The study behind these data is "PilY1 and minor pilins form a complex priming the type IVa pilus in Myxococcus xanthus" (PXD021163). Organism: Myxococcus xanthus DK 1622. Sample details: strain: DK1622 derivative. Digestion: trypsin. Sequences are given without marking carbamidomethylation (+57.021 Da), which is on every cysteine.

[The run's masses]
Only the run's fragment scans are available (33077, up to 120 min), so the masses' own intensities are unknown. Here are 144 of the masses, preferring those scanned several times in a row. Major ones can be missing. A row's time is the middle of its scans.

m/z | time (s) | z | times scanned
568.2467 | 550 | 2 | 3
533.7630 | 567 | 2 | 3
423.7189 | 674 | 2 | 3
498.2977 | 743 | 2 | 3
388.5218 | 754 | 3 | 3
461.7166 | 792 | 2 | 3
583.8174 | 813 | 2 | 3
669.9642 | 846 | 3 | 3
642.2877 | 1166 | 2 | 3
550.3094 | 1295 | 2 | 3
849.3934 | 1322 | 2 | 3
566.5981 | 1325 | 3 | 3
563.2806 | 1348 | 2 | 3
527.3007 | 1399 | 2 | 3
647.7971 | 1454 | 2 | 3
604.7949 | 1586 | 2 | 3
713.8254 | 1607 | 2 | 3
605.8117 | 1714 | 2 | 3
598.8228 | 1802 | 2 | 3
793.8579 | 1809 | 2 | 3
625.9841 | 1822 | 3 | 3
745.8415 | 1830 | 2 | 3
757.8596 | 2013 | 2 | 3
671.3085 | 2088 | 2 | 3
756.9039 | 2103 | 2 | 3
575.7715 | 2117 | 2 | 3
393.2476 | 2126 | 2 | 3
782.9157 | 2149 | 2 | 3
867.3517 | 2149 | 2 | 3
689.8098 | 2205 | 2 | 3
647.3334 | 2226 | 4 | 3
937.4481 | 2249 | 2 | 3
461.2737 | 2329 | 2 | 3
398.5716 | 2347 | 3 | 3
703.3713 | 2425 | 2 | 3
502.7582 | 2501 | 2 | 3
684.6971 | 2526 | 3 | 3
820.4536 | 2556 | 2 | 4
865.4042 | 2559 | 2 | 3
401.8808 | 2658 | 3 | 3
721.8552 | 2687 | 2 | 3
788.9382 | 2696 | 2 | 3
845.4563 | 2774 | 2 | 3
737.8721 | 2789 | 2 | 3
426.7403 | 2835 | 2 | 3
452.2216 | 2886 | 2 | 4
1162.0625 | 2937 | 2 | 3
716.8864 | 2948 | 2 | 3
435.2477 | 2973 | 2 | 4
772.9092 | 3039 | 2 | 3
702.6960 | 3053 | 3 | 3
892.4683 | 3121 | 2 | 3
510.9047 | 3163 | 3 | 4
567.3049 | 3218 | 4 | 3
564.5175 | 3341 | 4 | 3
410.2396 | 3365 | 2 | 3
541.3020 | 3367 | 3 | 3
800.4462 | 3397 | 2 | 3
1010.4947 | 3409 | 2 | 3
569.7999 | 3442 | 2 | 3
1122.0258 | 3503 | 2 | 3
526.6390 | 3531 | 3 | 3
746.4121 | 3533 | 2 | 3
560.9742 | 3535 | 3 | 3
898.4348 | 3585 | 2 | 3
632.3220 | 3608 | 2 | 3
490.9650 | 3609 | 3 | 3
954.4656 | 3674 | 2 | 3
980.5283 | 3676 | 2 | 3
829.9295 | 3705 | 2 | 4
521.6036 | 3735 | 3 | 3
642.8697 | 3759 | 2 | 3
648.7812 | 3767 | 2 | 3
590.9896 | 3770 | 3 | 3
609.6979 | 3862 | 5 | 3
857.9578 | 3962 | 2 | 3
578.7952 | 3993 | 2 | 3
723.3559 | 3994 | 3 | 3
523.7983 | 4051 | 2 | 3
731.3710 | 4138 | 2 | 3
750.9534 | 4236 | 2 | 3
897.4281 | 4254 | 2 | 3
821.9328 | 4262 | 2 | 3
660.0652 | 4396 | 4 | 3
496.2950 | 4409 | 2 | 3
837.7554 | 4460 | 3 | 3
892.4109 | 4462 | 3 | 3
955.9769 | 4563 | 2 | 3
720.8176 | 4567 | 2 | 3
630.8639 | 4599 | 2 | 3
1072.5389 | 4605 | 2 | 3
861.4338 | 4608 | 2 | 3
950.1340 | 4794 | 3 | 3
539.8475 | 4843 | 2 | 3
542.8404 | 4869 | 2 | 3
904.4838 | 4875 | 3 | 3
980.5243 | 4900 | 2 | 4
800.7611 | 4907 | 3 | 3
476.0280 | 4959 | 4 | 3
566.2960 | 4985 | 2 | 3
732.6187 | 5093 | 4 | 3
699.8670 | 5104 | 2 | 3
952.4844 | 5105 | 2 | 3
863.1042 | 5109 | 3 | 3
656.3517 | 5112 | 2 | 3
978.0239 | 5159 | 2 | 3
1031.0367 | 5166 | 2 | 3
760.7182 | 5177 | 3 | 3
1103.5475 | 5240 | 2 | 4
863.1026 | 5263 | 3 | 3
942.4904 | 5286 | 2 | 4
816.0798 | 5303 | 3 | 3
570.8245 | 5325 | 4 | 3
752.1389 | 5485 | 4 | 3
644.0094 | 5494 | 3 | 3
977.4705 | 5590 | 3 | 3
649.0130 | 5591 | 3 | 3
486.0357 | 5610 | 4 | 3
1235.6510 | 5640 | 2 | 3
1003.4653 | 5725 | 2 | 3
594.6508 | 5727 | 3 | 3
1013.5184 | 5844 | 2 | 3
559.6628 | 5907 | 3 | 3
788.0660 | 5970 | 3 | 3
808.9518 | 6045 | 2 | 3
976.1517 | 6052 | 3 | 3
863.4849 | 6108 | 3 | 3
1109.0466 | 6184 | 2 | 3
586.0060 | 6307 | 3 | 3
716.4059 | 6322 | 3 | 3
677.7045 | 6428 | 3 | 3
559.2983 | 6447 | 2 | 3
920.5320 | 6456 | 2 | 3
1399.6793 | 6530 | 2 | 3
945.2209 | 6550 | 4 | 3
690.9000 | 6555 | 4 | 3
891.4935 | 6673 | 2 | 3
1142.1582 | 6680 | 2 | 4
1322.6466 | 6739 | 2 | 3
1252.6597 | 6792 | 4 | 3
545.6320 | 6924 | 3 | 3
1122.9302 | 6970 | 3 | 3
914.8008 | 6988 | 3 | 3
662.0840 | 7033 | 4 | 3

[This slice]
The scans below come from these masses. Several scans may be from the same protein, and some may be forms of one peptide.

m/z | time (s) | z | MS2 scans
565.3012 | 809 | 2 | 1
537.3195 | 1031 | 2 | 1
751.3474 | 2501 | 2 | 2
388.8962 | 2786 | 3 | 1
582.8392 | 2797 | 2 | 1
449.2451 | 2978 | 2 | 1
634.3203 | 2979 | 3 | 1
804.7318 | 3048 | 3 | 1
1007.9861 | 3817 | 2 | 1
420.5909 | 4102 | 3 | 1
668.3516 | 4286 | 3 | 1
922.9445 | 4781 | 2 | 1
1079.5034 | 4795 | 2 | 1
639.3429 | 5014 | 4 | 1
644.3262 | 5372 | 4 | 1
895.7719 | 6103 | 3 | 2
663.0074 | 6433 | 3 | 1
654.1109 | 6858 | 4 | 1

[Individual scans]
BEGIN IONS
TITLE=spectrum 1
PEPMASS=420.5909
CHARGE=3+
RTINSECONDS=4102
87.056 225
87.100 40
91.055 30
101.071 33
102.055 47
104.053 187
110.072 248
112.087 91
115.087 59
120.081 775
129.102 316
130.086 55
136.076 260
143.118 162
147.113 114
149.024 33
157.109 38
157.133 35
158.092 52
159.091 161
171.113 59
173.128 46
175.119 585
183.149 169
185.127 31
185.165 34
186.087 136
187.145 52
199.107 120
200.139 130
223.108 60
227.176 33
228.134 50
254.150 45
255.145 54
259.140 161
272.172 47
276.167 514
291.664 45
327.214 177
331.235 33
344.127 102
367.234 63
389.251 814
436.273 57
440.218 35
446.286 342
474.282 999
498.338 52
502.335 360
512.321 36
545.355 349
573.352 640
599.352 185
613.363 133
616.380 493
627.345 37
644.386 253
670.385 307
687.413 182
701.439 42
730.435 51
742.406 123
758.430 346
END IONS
What it could be:
1) RLGFVANLLTR (0.99)
Source protein: Adenylyl-sulfate kinase (MXAN_4064, Q1D531)
Assignments:
474.28 → b4
389.25 → y3
120.08 → imm F
573.35 → b5
175.12 → y1
276.17 → y2
616.38 → y5
502.34 → y4
545.36 → a5
758.43 → b7
446.29 → a4
670.39 → y6-NH3
644.39 → b6
87.06 → imm N
599.35 → y5-NH3
687.41 → y6
327.21 → b3
143.12 → int LG-CO
259.14 → y2-NH3
186.09 → int AN
200.14 → int NL-CO
112.09 → imm R-NH3
171.11 → int LG
158.09 → y1-NH3
730.44 → a7
228.13 → int NL
157.11 → y1-H2O
227.18 → int LL

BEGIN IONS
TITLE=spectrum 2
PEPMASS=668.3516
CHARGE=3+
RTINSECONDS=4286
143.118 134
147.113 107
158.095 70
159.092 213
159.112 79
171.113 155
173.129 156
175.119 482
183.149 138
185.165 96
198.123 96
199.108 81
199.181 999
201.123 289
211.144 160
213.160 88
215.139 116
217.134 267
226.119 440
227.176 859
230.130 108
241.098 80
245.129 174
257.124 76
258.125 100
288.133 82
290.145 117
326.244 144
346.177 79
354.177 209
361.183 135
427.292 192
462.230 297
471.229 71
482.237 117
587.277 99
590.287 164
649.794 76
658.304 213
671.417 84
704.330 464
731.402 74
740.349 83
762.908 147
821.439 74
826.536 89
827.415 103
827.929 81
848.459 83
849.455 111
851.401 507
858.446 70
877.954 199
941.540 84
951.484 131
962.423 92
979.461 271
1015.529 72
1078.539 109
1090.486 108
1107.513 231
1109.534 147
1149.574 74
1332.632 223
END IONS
What it could be:
1) LLVTPFPQQQFNQTADR (0.99)
Source protein: Cytochrome c (MXAN_5402, Q1D1C4)
Assignments:
199.18 → a2
227.18 → b2
851.40 → y7
175.12 → y1
704.33 → y6
226.12 → int PQ
462.23 → y4
201.12 → int VT
979.46 → y8
217.13 → int PF-CO
1107.51 → y9
1332.63 → y11
658.30 → y11-NH3^2
354.18 → int PQQ
427.29 → b4
245.13 → int PF
590.29 → y5
173.13 → int VT-CO
171.11 → int TP-CO
326.24 → b3
361.18 → y3
482.24 → int PQQQ
290.15 → y2
1090.49 → y9-NH3
185.17 → int LV-CO
198.12 → int PQ-CO
962.42 → y8-NH3
213.16 → int LV
671.42 → b6
740.35 → y12^2
199.11 → int TP
346.18 → int TPF
257.12 → int QQ
158.10 → y1-NH3

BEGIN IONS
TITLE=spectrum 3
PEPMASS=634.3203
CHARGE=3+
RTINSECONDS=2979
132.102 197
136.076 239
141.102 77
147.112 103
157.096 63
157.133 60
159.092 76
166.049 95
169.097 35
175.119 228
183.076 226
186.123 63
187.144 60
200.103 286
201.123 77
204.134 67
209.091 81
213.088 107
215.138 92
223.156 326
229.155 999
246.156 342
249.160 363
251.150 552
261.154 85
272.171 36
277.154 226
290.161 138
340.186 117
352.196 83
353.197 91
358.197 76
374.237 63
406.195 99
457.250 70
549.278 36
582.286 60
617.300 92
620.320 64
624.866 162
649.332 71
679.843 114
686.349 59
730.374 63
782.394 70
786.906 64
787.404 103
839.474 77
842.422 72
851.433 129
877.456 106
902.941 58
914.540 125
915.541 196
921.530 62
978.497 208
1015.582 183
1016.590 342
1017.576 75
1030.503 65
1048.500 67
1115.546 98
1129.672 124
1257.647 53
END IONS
What it could be:
1) AQETLTAAHTFLQQDAR (0.99)
Source protein: Dienelactone hydrolase family protein (MXAN_7109, Q1CWK1)
Assignments:
246.16 → y2
200.10 → b2
175.12 → y1
183.08 → b2-NH3
978.50 → y8
851.43 → y15^2
679.84 → y12^2
877.46 → y7
787.40 → y14^2 13C
1115.55 → y9
617.30 → y5
842.42 → y15-H2O^2
620.32 → y11-H2O^2
786.91 → y14^2
730.37 → y6
1257.65 → y11
549.28 → y9-H2O^2

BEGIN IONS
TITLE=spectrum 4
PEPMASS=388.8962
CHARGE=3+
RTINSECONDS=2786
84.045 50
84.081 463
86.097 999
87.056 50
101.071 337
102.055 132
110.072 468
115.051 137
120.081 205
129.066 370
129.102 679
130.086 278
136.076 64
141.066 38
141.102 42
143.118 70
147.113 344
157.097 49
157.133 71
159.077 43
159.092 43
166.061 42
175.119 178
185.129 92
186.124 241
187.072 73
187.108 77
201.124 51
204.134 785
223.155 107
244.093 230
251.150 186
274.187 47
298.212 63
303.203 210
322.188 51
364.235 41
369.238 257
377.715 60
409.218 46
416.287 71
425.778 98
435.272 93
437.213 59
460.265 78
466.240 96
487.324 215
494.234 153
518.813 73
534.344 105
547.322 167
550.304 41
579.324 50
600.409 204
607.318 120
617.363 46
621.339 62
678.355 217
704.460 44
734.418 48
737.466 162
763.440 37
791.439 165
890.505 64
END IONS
What it could be:
1) AGGELHIALVGK (0.99)
Source protein: Electron transfer flavoprotein subunit alpha (etfA, Q1CZW7)
Assignments:
86.10 → imm L/I
204.13 → y2
129.10 → y1-H2O
110.07 → imm H
84.08 → imm K-NH3
129.07 → b2
147.11 → y1
101.07 → a2
130.09 → y1-NH3
369.24 → y7^2
186.12 → y2-H2O
244.09 → int GGE
678.36 → b7
487.32 → y5
303.20 → y3
600.41 → y6
251.15 → int LH
547.32 → y11^2
737.47 → y7
115.05 → int GG
102.06 → imm E
223.16 → int LH-CO
425.78 → y8^2
435.27 → int LHIA
185.13 → int IA
187.11 → y2-NH3
187.07 → int GE
518.81 → y10^2
416.29 → y4
157.13 → int IA-CO
298.21 → int IAL
437.21 → int GELH
322.19 → int HIA
87.06 → int GG-CO
84.05 → imm E-H2O
157.10 → int VG
159.08 → int GE-CO
364.24 → int LHI

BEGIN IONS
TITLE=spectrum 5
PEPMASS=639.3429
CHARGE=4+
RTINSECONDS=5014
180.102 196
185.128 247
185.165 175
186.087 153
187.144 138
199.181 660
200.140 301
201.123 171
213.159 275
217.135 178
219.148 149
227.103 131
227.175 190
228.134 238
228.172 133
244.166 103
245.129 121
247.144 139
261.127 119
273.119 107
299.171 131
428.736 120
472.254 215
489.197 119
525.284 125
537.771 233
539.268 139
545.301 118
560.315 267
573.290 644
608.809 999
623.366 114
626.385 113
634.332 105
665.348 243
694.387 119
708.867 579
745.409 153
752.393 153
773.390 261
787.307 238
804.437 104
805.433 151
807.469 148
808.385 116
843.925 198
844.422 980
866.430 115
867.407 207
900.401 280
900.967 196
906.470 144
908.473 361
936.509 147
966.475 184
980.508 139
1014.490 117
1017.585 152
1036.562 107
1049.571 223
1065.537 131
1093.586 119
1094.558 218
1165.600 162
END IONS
What it could be:
1) VKLPQGVTWESLAAMSPEAIRDR (0.99)
Source protein: Cytochrome c (MXAN_5402, Q1D1C4)
Assignments:
608.81 → y11^2
573.29 → y10^2
708.87 → y13^2
773.39 → y14^2
665.35 → y12^2
537.77 → y9^2
472.25 → y8^2
966.48 → y17^2
228.17 → b2
428.74 → y7^2
866.43 → y15^2
273.12 → y2-NH3

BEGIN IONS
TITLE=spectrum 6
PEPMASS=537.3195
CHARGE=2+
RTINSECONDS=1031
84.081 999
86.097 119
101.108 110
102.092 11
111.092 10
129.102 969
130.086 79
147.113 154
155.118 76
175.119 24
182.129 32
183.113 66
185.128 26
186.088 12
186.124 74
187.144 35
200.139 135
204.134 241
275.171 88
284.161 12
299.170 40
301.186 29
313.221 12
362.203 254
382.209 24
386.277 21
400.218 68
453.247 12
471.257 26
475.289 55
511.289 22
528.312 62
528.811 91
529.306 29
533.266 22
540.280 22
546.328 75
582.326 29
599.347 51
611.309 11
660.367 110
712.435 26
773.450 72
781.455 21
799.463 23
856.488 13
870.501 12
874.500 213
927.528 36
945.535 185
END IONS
What it could be:
1) KATLNAISAGK (0.99)
Source protein: Electron transfer flavoprotein subunit alpha (etfA, Q1CZW7)
Assignments:
84.08 → imm K-NH3
129.10 → y1-H2O
362.20 → y4
204.13 → y2
874.50 → y9
945.54 → y10
147.11 → y1
200.14 → b2
86.10 → imm L/I
660.37 → y7
101.11 → a1
528.81 → p-NH3^2
275.17 → y3
130.09 → y1-NH3
546.33 → y6
186.12 → y2-H2O
773.45 → y8
400.22 → int ATLN
183.11 → b2-NH3
528.31 → b5
475.29 → y5
599.35 → b6
299.17 → int LNA
927.53 → b10
182.13 → b2-H2O
582.33 → b6-NH3
301.19 → b3
712.44 → b7
185.13 → int AI
799.46 → b8
511.29 → b5-NH3
781.46 → b8-H2O
856.49 → y9-H2O
186.09 → int NA
284.16 → b3-NH3
870.50 → b9

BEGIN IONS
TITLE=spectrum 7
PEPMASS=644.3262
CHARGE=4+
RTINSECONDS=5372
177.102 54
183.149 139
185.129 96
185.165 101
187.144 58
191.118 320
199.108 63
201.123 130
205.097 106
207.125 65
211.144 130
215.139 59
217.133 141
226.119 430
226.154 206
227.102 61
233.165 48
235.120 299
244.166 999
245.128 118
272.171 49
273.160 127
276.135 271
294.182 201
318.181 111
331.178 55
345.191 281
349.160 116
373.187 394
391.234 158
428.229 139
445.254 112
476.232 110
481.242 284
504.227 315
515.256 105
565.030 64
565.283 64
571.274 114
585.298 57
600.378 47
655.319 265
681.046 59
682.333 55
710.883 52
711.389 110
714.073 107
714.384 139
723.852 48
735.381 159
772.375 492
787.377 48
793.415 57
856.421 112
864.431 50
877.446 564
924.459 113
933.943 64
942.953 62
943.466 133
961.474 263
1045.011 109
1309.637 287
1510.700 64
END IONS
What it could be:
1) GLFPAGFMPLPHPNHPEGGMVFPK (0.99)
Source protein: Cytochrome c (MXAN_5402, Q1D1C4)
Assignments:
244.17 → y2
877.45 → y16^2
772.38 → y14^2
226.12 → int PAG
373.19 → int FPAG
504.23 → int PAGFM
235.12 → int PH
1309.64 → y12
481.24 → y9^2
276.14 → int AGF
655.32 → y12^2
961.47 → y9
226.15 → y2-H2O
735.38 → y7
391.23 → y3
217.13 → int FP-CO
183.15 → int PL-CO
943.47 → y9-H2O
211.14 → int PL
245.13 → int FP
349.16 → int HPN
445.25 → int PLPH
318.18 → b3
1045.01 → y19^2
205.10 → int GF
515.26 → y14^3
207.13 → int PH-CO
565.28 → y21^4 13C
565.03 → y21^4
199.11 → int PE-CO
942.95 → y17^2
227.10 → int PE
585.30 → y16^3
177.10 → int GF-CO
864.43 → y8
723.85 → y13^2

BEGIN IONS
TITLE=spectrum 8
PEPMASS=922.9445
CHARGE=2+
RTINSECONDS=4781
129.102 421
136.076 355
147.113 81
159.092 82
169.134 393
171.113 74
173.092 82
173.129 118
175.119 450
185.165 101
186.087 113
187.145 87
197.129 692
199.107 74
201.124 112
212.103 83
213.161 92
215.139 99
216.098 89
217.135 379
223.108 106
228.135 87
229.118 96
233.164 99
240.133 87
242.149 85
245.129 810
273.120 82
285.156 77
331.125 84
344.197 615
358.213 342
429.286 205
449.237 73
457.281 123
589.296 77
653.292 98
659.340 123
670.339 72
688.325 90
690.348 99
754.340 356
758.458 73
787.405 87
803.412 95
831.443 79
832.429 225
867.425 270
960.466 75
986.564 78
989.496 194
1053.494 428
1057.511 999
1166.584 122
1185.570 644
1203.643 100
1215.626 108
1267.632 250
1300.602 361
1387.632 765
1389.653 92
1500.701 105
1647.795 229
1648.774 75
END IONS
What it could be:
1) ASNTGFTLWLTGM[+15.9949]SGTGK (0.99)
Source protein: Adenylyl-sulfate kinase (MXAN_4064, Q1D531)
Assignments:
1053.49 → y10
129.10 → y1-H2O
754.34 → y8
867.43 → y9
1267.63 → y12
1166.58 → y11
1203.64 → y12-CH4SO
653.29 → y7
216.10 → int GTG
159.09 → imm W
273.12 → b3
147.11 → y1
589.30 → y7-CH4SO
960.47 → b9-H2O
449.24 → y5

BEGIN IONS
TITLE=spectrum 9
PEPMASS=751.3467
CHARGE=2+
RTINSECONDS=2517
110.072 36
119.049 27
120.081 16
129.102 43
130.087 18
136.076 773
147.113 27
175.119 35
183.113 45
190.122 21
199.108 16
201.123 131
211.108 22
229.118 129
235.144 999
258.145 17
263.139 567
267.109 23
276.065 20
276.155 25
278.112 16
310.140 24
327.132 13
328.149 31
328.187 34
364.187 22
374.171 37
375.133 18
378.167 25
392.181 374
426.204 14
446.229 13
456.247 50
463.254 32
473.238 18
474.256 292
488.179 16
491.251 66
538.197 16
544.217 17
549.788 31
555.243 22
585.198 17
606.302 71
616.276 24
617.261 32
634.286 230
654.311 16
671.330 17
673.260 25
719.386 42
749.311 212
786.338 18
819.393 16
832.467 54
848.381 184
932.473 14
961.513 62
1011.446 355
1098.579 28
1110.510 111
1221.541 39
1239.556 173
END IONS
What it could be:
1) YVEVYVDCPTEK (0.99)
Source protein: Adenylyl-sulfate kinase (MXAN_4064, Q1D531)
Assignments:
235.14 → a2
136.08 → imm Y
263.14 → b2
392.18 → b3
1011.45 → y8
474.26 → y4
634.29 → y5
749.31 → y6
848.38 → y7
1239.56 → y10
201.12 → int VE-CO
229.12 → int VE
1110.51 → y9
491.25 → b4
456.25 → y4-H2O
129.10 → y1-H2O
1221.54 → y10-H2O
374.17 → b3-H2O
328.19 → int VEV
463.25 → a4
617.26 → y5-NH3
328.15 → int PTE
147.11 → y1
378.17 → int YVD
276.16 → y2
310.14 → int PTE-H2O
616.28 → y5-H2O
364.19 → a3
211.11 → int VE-H2O
276.07 → int DC
473.24 → b4-H2O
130.09 → y1-NH3
375.13 → int VDC
258.15 → y2-H2O
654.31 → b5
199.11 → int PT
538.20 → int YVDC
488.18 → int CPTE

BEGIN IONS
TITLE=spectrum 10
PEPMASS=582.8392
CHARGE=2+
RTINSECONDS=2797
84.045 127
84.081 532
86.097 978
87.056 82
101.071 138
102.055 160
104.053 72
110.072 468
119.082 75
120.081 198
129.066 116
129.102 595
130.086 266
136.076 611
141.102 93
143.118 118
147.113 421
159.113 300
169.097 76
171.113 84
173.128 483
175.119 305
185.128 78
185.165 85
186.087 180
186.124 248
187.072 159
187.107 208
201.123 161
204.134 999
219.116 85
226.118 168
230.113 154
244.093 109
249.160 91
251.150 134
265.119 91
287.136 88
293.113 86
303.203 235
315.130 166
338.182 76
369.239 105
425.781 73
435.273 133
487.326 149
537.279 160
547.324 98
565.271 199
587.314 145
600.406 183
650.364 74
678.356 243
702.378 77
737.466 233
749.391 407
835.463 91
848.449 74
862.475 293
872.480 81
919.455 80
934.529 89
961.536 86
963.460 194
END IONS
Same neutral mass as scan 4, in a different charge state and at about the same time. Recurring here: that scan's y2, y3, y5, y6, y7, y7^2, y8^2 and y11^2.
What it could be:
1) AGGELHIALVGK (0.99)
Source protein: Electron transfer flavoprotein subunit alpha (etfA, Q1CZW7)
Assignments:
204.13 → y2
86.10 → imm L/I
129.10 → y1-H2O
84.08 → imm K-NH3
110.07 → imm H
147.11 → y1
749.39 → b8
862.48 → b9
130.09 → y1-NH3
186.12 → y2-H2O
678.36 → b7
303.20 → y3
737.47 → y7
187.11 → y2-NH3
565.27 → b6
600.41 → y6
186.09 → b3
315.13 → b4
102.06 → imm E
537.28 → a6
187.07 → int GE
487.33 → y5
101.07 → a2
251.15 → int LH
435.27 → int LHIA
84.05 → imm E-H2O
129.07 → b2
244.09 → int GGE
369.24 → y7^2
547.32 → y11^2
287.14 → a4
961.54 → b10
185.13 → int IA
650.36 → a7
425.78 → y8^2

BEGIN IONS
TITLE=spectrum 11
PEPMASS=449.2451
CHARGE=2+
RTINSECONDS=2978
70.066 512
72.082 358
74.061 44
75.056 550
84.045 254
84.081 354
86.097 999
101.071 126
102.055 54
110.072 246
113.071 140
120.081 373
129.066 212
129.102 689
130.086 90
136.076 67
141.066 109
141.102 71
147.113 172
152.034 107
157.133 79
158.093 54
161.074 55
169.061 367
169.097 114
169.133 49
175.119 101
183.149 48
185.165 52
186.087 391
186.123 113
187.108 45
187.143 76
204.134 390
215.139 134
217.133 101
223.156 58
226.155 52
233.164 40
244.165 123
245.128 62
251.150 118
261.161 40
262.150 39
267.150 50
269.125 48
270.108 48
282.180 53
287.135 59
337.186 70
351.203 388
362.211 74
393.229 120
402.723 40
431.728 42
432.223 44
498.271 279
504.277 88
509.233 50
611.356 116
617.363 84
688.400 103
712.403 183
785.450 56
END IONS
What it could be:
1) GQTLFFGK (0.99)
Source protein: Cytochrome c (MXAN_5402, Q1D1C4)
Assignments:
86.10 → imm L/I
129.10 → y1-H2O
186.09 → b2
204.13 → y2
351.20 → y3
120.08 → imm F
169.06 → b2-NH3
84.08 → imm K-NH3
498.27 → y4
84.05 → imm Q-NH3
712.40 → y6
147.11 → y1
101.07 → imm Q
611.36 → y5
186.12 → y2-H2O
130.09 → y1-NH3
287.14 → b3
158.09 → a2
269.13 → b3-H2O
270.11 → b3-NH3
187.11 → y2-NH3
74.06 → imm T

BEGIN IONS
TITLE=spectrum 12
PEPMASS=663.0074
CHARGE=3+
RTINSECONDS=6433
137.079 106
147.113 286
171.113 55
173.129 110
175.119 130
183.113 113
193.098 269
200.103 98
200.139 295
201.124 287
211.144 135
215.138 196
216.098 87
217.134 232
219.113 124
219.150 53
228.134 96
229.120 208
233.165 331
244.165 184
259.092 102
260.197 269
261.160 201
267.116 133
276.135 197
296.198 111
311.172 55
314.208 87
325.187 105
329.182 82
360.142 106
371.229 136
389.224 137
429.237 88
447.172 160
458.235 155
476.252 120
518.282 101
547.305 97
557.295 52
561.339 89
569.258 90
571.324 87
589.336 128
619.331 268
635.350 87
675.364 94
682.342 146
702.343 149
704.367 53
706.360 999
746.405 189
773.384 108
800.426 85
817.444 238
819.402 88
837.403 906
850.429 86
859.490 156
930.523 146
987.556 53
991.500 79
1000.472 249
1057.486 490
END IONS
What it could be:
1) IFQSLLDLGYMSTEELK (0.99)
Source protein: Adenylyl-sulfate kinase (MXAN_4064, Q1D531)
Assignments:
706.36 → y6
837.40 → y7
1057.49 → y9
233.17 → a2
201.12 → int SL
147.11 → y1
260.20 → y2
619.33 → y5
1000.47 → y8
817.44 → b7
229.12 → int LD
261.16 → b2
276.14 → int FQ
447.17 → int STEE
458.24 → b4-H2O
930.52 → b8
389.22 → b3
371.23 → y3-H2O
589.34 → b5
476.25 → b4
183.11 → int SL-H2O
296.20 → int SLL-H2O
173.13 → int SL-CO
360.14 → int TEE
259.09 → int EE
518.28 → y4
561.34 → a5
819.40 → y7-H2O
429.24 → int SLLD
571.32 → b5-H2O
216.10 → int QS
314.21 → int SLL
800.43 → b7-NH3
329.18 → int QSL
171.11 → int LG
311.17 → int QSL-H2O
987.56 → b9

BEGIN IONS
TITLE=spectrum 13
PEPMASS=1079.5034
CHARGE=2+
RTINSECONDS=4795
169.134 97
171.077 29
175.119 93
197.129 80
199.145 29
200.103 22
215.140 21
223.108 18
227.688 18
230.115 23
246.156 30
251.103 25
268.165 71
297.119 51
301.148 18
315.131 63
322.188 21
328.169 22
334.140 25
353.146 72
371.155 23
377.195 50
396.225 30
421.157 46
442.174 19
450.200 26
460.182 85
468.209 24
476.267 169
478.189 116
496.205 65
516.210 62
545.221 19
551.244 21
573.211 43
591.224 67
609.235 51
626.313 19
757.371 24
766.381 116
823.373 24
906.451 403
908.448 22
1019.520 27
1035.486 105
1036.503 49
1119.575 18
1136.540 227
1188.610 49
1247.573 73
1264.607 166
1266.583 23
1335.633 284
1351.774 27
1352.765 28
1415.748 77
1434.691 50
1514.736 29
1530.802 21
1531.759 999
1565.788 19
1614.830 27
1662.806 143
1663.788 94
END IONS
What it could be:
1) GSTSYMPVAQTEPFADVMAR (0.99)
Source protein: Cytochrome c (MXAN_5402, Q1D1C4)
Assignments:
1531.76 → y14
906.45 → y8
1335.63 → y12
1136.54 → y10
476.27 → y4
1264.61 → y11
1662.81 → y15
766.38 → y14^2
478.19 → b5-H2O
1035.49 → y9
169.13 → int PV-CO
175.12 → y1
197.13 → int PV
1247.57 → y11-NH3
268.17 → int PVA
496.21 → b5
315.13 → b4-H2O
609.24 → b6-H2O
1434.69 → y13
377.20 → y3
246.16 → y2
396.23 → int PVAQ
1514.74 → y14-NH3
334.14 → int FAD
251.10 → int SY
823.37 → b8
757.37 → y14-H2O^2
468.21 → a5
230.12 → int QT
328.17 → int MPV
200.10 → int AQ
626.31 → int PVAQTE
223.11 → int SY-CO
301.15 → int AQT

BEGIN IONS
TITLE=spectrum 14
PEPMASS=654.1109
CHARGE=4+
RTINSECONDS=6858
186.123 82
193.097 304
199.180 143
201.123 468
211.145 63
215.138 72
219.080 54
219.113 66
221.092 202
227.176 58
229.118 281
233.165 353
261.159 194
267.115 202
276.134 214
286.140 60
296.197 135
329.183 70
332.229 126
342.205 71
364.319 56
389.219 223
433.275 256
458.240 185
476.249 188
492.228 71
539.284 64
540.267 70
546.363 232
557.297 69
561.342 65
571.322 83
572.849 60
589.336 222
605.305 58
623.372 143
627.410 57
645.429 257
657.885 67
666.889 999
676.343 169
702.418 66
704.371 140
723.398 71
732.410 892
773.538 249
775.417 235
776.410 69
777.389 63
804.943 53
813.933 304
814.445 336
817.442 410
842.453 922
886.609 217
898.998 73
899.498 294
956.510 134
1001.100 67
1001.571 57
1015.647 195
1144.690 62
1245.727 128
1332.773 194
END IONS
Relative to scan 12, the neutral mass is about 626.41 Da heavier. The peaks in common include that scan's b2, b3, b4, b5 and b7. Shifted by that mass: that scan's y2 to 886.61 (y8 here), y4 to 1144.69 (y10 here), y5 to 1245.73 (y11 here), y6 to 1332.77 (y12 here).
What it could be:
1) IFQSLLDLGYMSTEELKVITGKK (0.99)
Source protein: Adenylyl-sulfate kinase (MXAN_4064, Q1D531)
Assignments:
666.89 → y12^2
842.45 → y15^2
732.41 → y13^2
201.12 → int SL
817.44 → b7
233.17 → a2
193.10 → int GY-CO
813.93 → y14^2
229.12 → int LD
645.43 → y6
433.28 → y4
546.36 → y5
389.22 → b3
589.34 → b5
886.61 → y8
276.13 → int FQ
221.09 → int GY
1015.65 → y9
1332.77 → y12
261.16 → b2
476.25 → b4
458.24 → b4-H2O
623.37 → y11^2
199.18 → int LL-CO
956.51 → y17^2
1245.73 → y11
332.23 → y3
571.32 → b5-H2O
186.12 → int GK
899.00 → y16^2
215.14 → int IT
342.21 → int LLD
723.40 → y13-H2O^2
329.18 → int QSL
657.89 → y12-H2O^2
702.42 → b6
561.34 → a5
1144.69 → y10
572.85 → y10^2
286.14 → int DLG
227.18 → int LL
627.41 → y6-H2O
219.08 → int MS
804.94 → y14-H2O^2

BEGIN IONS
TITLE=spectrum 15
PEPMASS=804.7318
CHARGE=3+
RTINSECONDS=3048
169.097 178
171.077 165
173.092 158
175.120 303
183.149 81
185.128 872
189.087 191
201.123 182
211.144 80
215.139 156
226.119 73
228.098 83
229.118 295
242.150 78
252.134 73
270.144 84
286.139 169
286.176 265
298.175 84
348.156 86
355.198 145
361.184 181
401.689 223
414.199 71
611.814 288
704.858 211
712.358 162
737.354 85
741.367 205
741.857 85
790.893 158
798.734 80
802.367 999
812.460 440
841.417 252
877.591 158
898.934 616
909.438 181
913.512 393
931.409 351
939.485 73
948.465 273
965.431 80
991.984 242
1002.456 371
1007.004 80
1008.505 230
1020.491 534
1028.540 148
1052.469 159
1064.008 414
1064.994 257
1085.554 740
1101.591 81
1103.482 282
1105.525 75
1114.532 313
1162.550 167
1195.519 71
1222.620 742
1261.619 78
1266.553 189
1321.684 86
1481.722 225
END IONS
What it could be:
1) LATSGSVDTVCVHGDTPGAVELAR (0.99)
Source protein: LamB/YcsF family/allophanate hydrolase family protein (MXAN_1568, Q1DC03)
Assignments:
185.13 → b2
1222.62 → y12
1085.55 → y11
898.93 → y17^2
1020.49 → y20^2
812.46 → y8
1064.01 → y21^2
913.51 → y9
1114.53 → y22^2
175.12 → y1
229.12 → int VE
611.81 → y12^2
948.47 → y18^2
286.18 → b3
841.42 → y16^2
991.98 → y19^2
1481.72 → y14
741.37 → y14^2
189.09 → int TS
201.12 → int TV
171.08 → int TS-H2O
173.09 → int AT
790.89 → y15^2
1028.54 → y10
355.20 → b4-H2O
1321.68 → y13
798.73 → p-H2O^3
1105.53 → y22-H2O^2
226.12 → int PGA

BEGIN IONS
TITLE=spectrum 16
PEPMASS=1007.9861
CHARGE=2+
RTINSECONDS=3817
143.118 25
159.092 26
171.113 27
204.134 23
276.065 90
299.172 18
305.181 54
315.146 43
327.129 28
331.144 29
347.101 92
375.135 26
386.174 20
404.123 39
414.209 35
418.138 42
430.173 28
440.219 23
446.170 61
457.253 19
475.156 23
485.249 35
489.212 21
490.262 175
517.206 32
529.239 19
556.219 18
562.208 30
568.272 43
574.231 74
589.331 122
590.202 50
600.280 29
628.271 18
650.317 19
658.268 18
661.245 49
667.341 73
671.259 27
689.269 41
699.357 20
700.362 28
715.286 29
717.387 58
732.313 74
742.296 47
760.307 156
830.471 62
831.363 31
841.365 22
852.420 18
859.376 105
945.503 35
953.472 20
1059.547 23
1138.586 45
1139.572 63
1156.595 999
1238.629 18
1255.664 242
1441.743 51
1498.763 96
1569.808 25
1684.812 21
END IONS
What it could be:
1) AVCDAGWVPNDLQVGQTGK (0.99)
Source protein: Electron transfer flavoprotein subunit alpha (etfA, Q1CZW7)
Assignments:
1156.60 → y11
1255.66 → y12
490.26 → y5
760.31 → b7
589.33 → y6
859.38 → b8
1498.76 → y14
347.10 → int CDA
276.07 → int CD
732.31 → a7
574.23 → b6
667.34 → int PNDLQV
1139.57 → y11-NH3
830.47 → y8
446.17 → b4
717.39 → y7
305.18 → y3
1441.74 → y13
742.30 → b7-H2O
1138.59 → y11-H2O
315.15 → int AGW
568.27 → int PNDLQ
404.12 → int CDAG
945.50 → y9
517.21 → b5
331.14 → b3
327.13 → int PND
700.36 → y7-NH3
430.17 → int DAGW
171.11 → b2
159.09 → imm W
375.14 → int VCD
143.12 → a2
1569.81 → y15
204.13 → y2
1059.55 → y10
841.37 → b8-H2O
489.21 → a5
556.22 → b6-H2O
1238.63 → y12-NH3

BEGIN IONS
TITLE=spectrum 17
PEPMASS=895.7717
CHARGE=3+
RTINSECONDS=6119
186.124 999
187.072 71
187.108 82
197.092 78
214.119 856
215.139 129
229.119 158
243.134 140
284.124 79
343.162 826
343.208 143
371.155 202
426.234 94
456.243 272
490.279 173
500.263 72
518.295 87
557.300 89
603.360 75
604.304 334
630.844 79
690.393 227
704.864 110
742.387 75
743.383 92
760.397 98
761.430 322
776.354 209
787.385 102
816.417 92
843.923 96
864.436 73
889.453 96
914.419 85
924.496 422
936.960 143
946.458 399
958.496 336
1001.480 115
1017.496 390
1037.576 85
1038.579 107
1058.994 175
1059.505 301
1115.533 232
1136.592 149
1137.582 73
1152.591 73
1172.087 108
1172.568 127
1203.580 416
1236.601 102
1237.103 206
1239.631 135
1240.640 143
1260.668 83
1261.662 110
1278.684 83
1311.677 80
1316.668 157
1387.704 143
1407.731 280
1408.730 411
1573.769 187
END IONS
What it could be:
1) NVEILDEGELGEALWAGLGDGKEDR (0.99)
Source protein: Adenylyl-sulfate kinase (MXAN_4064, Q1D531)
Assignments:
186.12 → a2
214.12 → b2
343.16 → b3
1203.58 → y11
946.46 → y9
1017.50 → y10
604.30 → y5
1059.51 → y20^2 13C
456.24 → b4
1115.53 → y21^2
776.35 → y7
1237.10 → y23^2 13C
1573.77 → y15
1058.99 → y20^2
229.12 → int VE
1316.67 → y12
936.96 → y18^2
1387.70 → y13
243.13 → int EI
215.14 → int EI-CO
1001.48 → y19^2
1172.09 → y22^2
1236.60 → y23^2
787.39 → y15^2
843.92 → y16^2
197.09 → b2-NH3
187.07 → int EG

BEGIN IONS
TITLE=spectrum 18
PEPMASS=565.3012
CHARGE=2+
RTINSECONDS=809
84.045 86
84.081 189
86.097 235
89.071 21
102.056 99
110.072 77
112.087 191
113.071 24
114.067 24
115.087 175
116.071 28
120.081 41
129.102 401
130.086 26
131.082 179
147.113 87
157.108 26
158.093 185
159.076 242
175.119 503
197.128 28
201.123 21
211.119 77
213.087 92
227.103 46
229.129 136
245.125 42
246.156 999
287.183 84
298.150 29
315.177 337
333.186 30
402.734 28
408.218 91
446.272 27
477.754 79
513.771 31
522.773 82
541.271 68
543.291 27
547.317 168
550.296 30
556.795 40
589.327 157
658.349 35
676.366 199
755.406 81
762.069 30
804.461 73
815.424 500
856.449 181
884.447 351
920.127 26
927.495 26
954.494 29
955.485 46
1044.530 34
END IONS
What it could be:
1) SARPELTEAR (0.99)
Source protein: Electron transfer flavoprotein subunit alpha (etfA, Q1CZW7)
Assignments:
246.16 → y2
175.12 → y1
815.42 → y7
884.45 → b8
315.18 → b3
159.08 → b2
86.10 → imm L/I
112.09 → imm R-NH3
158.09 → y1-NH3
856.45 → a8
131.08 → a2
589.33 → y5
229.13 → y2-NH3
102.06 → imm E
408.22 → y7^2
84.05 → imm E-H2O
287.18 → a3
755.41 → b7
477.75 → y8-NH3^2
541.27 → b5
955.49 → b9
227.10 → int PE
954.49 → y8-NH3
298.15 → b3-NH3
927.50 → a9
157.11 → y1-H2O

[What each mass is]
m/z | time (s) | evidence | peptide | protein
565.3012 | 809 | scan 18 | SARPELTEAR | etfA
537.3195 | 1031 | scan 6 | KATLNAISAGK | etfA
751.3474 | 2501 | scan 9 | YVEVYVDCPTEK | Adenylyl-sulfate kinase (Q1D531)
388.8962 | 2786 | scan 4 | AGGELHIALVGK | etfA
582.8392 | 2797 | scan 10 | AGGELHIALVGK | etfA
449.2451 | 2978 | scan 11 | GQTLFFGK | Cytochrome c (Q1D1C4)
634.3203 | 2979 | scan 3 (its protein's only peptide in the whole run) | AQETLTAAHTFLQQDAR | Dienelactone hydrolase family protein (Q1CWK1) (rests on one peptide)
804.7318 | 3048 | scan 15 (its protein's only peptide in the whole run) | LATSGSVDTVCVHGDTPGAVELAR | LamB/YcsF family/allophanate hydrolase family protein (Q1DC03) (rests on one peptide)
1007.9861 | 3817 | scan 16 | AVCDAGWVPNDLQVGQTGK | etfA
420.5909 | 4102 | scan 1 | RLGFVANLLTR | Adenylyl-sulfate kinase (Q1D531)
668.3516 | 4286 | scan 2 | LLVTPFPQQQFNQTADR | Cytochrome c (Q1D1C4)
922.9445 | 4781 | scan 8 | ASNTGFTLWLTGM[+15.9949]SGTGK | Adenylyl-sulfate kinase (Q1D531)
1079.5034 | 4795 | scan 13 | GSTSYMPVAQTEPFADVMAR | Cytochrome c (Q1D1C4)
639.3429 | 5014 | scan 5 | VKLPQGVTWESLAAMSPEAIRDR | Cytochrome c (Q1D1C4)
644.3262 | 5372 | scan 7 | GLFPAGFMPLPHPNHPEGGMVFPK | Cytochrome c (Q1D1C4)
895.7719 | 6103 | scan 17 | NVEILDEGELGEALWAGLGDGKEDR | Adenylyl-sulfate kinase (Q1D531)
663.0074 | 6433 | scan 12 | IFQSLLDLGYMSTEELK | Adenylyl-sulfate kinase (Q1D531)
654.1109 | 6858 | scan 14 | IFQSLLDLGYMSTEELKVITGKK | Adenylyl-sulfate kinase (Q1D531)

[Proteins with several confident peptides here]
- Scans 1, 8, 9, 12, 14 and 17: 6 peptides of Adenylyl-sulfate kinase (MXAN_4064, Q1D531). These scans cover residues 2-19, 36-60, 66-76, 103-114 and 166-188 of its 257 residues.
- Scans 2, 5, 7, 11 and 13: 5 peptides of Cytochrome c (MXAN_5402, Q1D1C4). These scans cover residues 34-53, 97-143, 218-234 and 366-373 of its 468 residues.
- Scans 4, 6, 10, 16 and 18: 4 peptides of Electron transfer flavoprotein subunit alpha (etfA, Q1CZW7). These scans cover residues 18-28, 34-45, 196-205 and 237-255 of its 321 residues.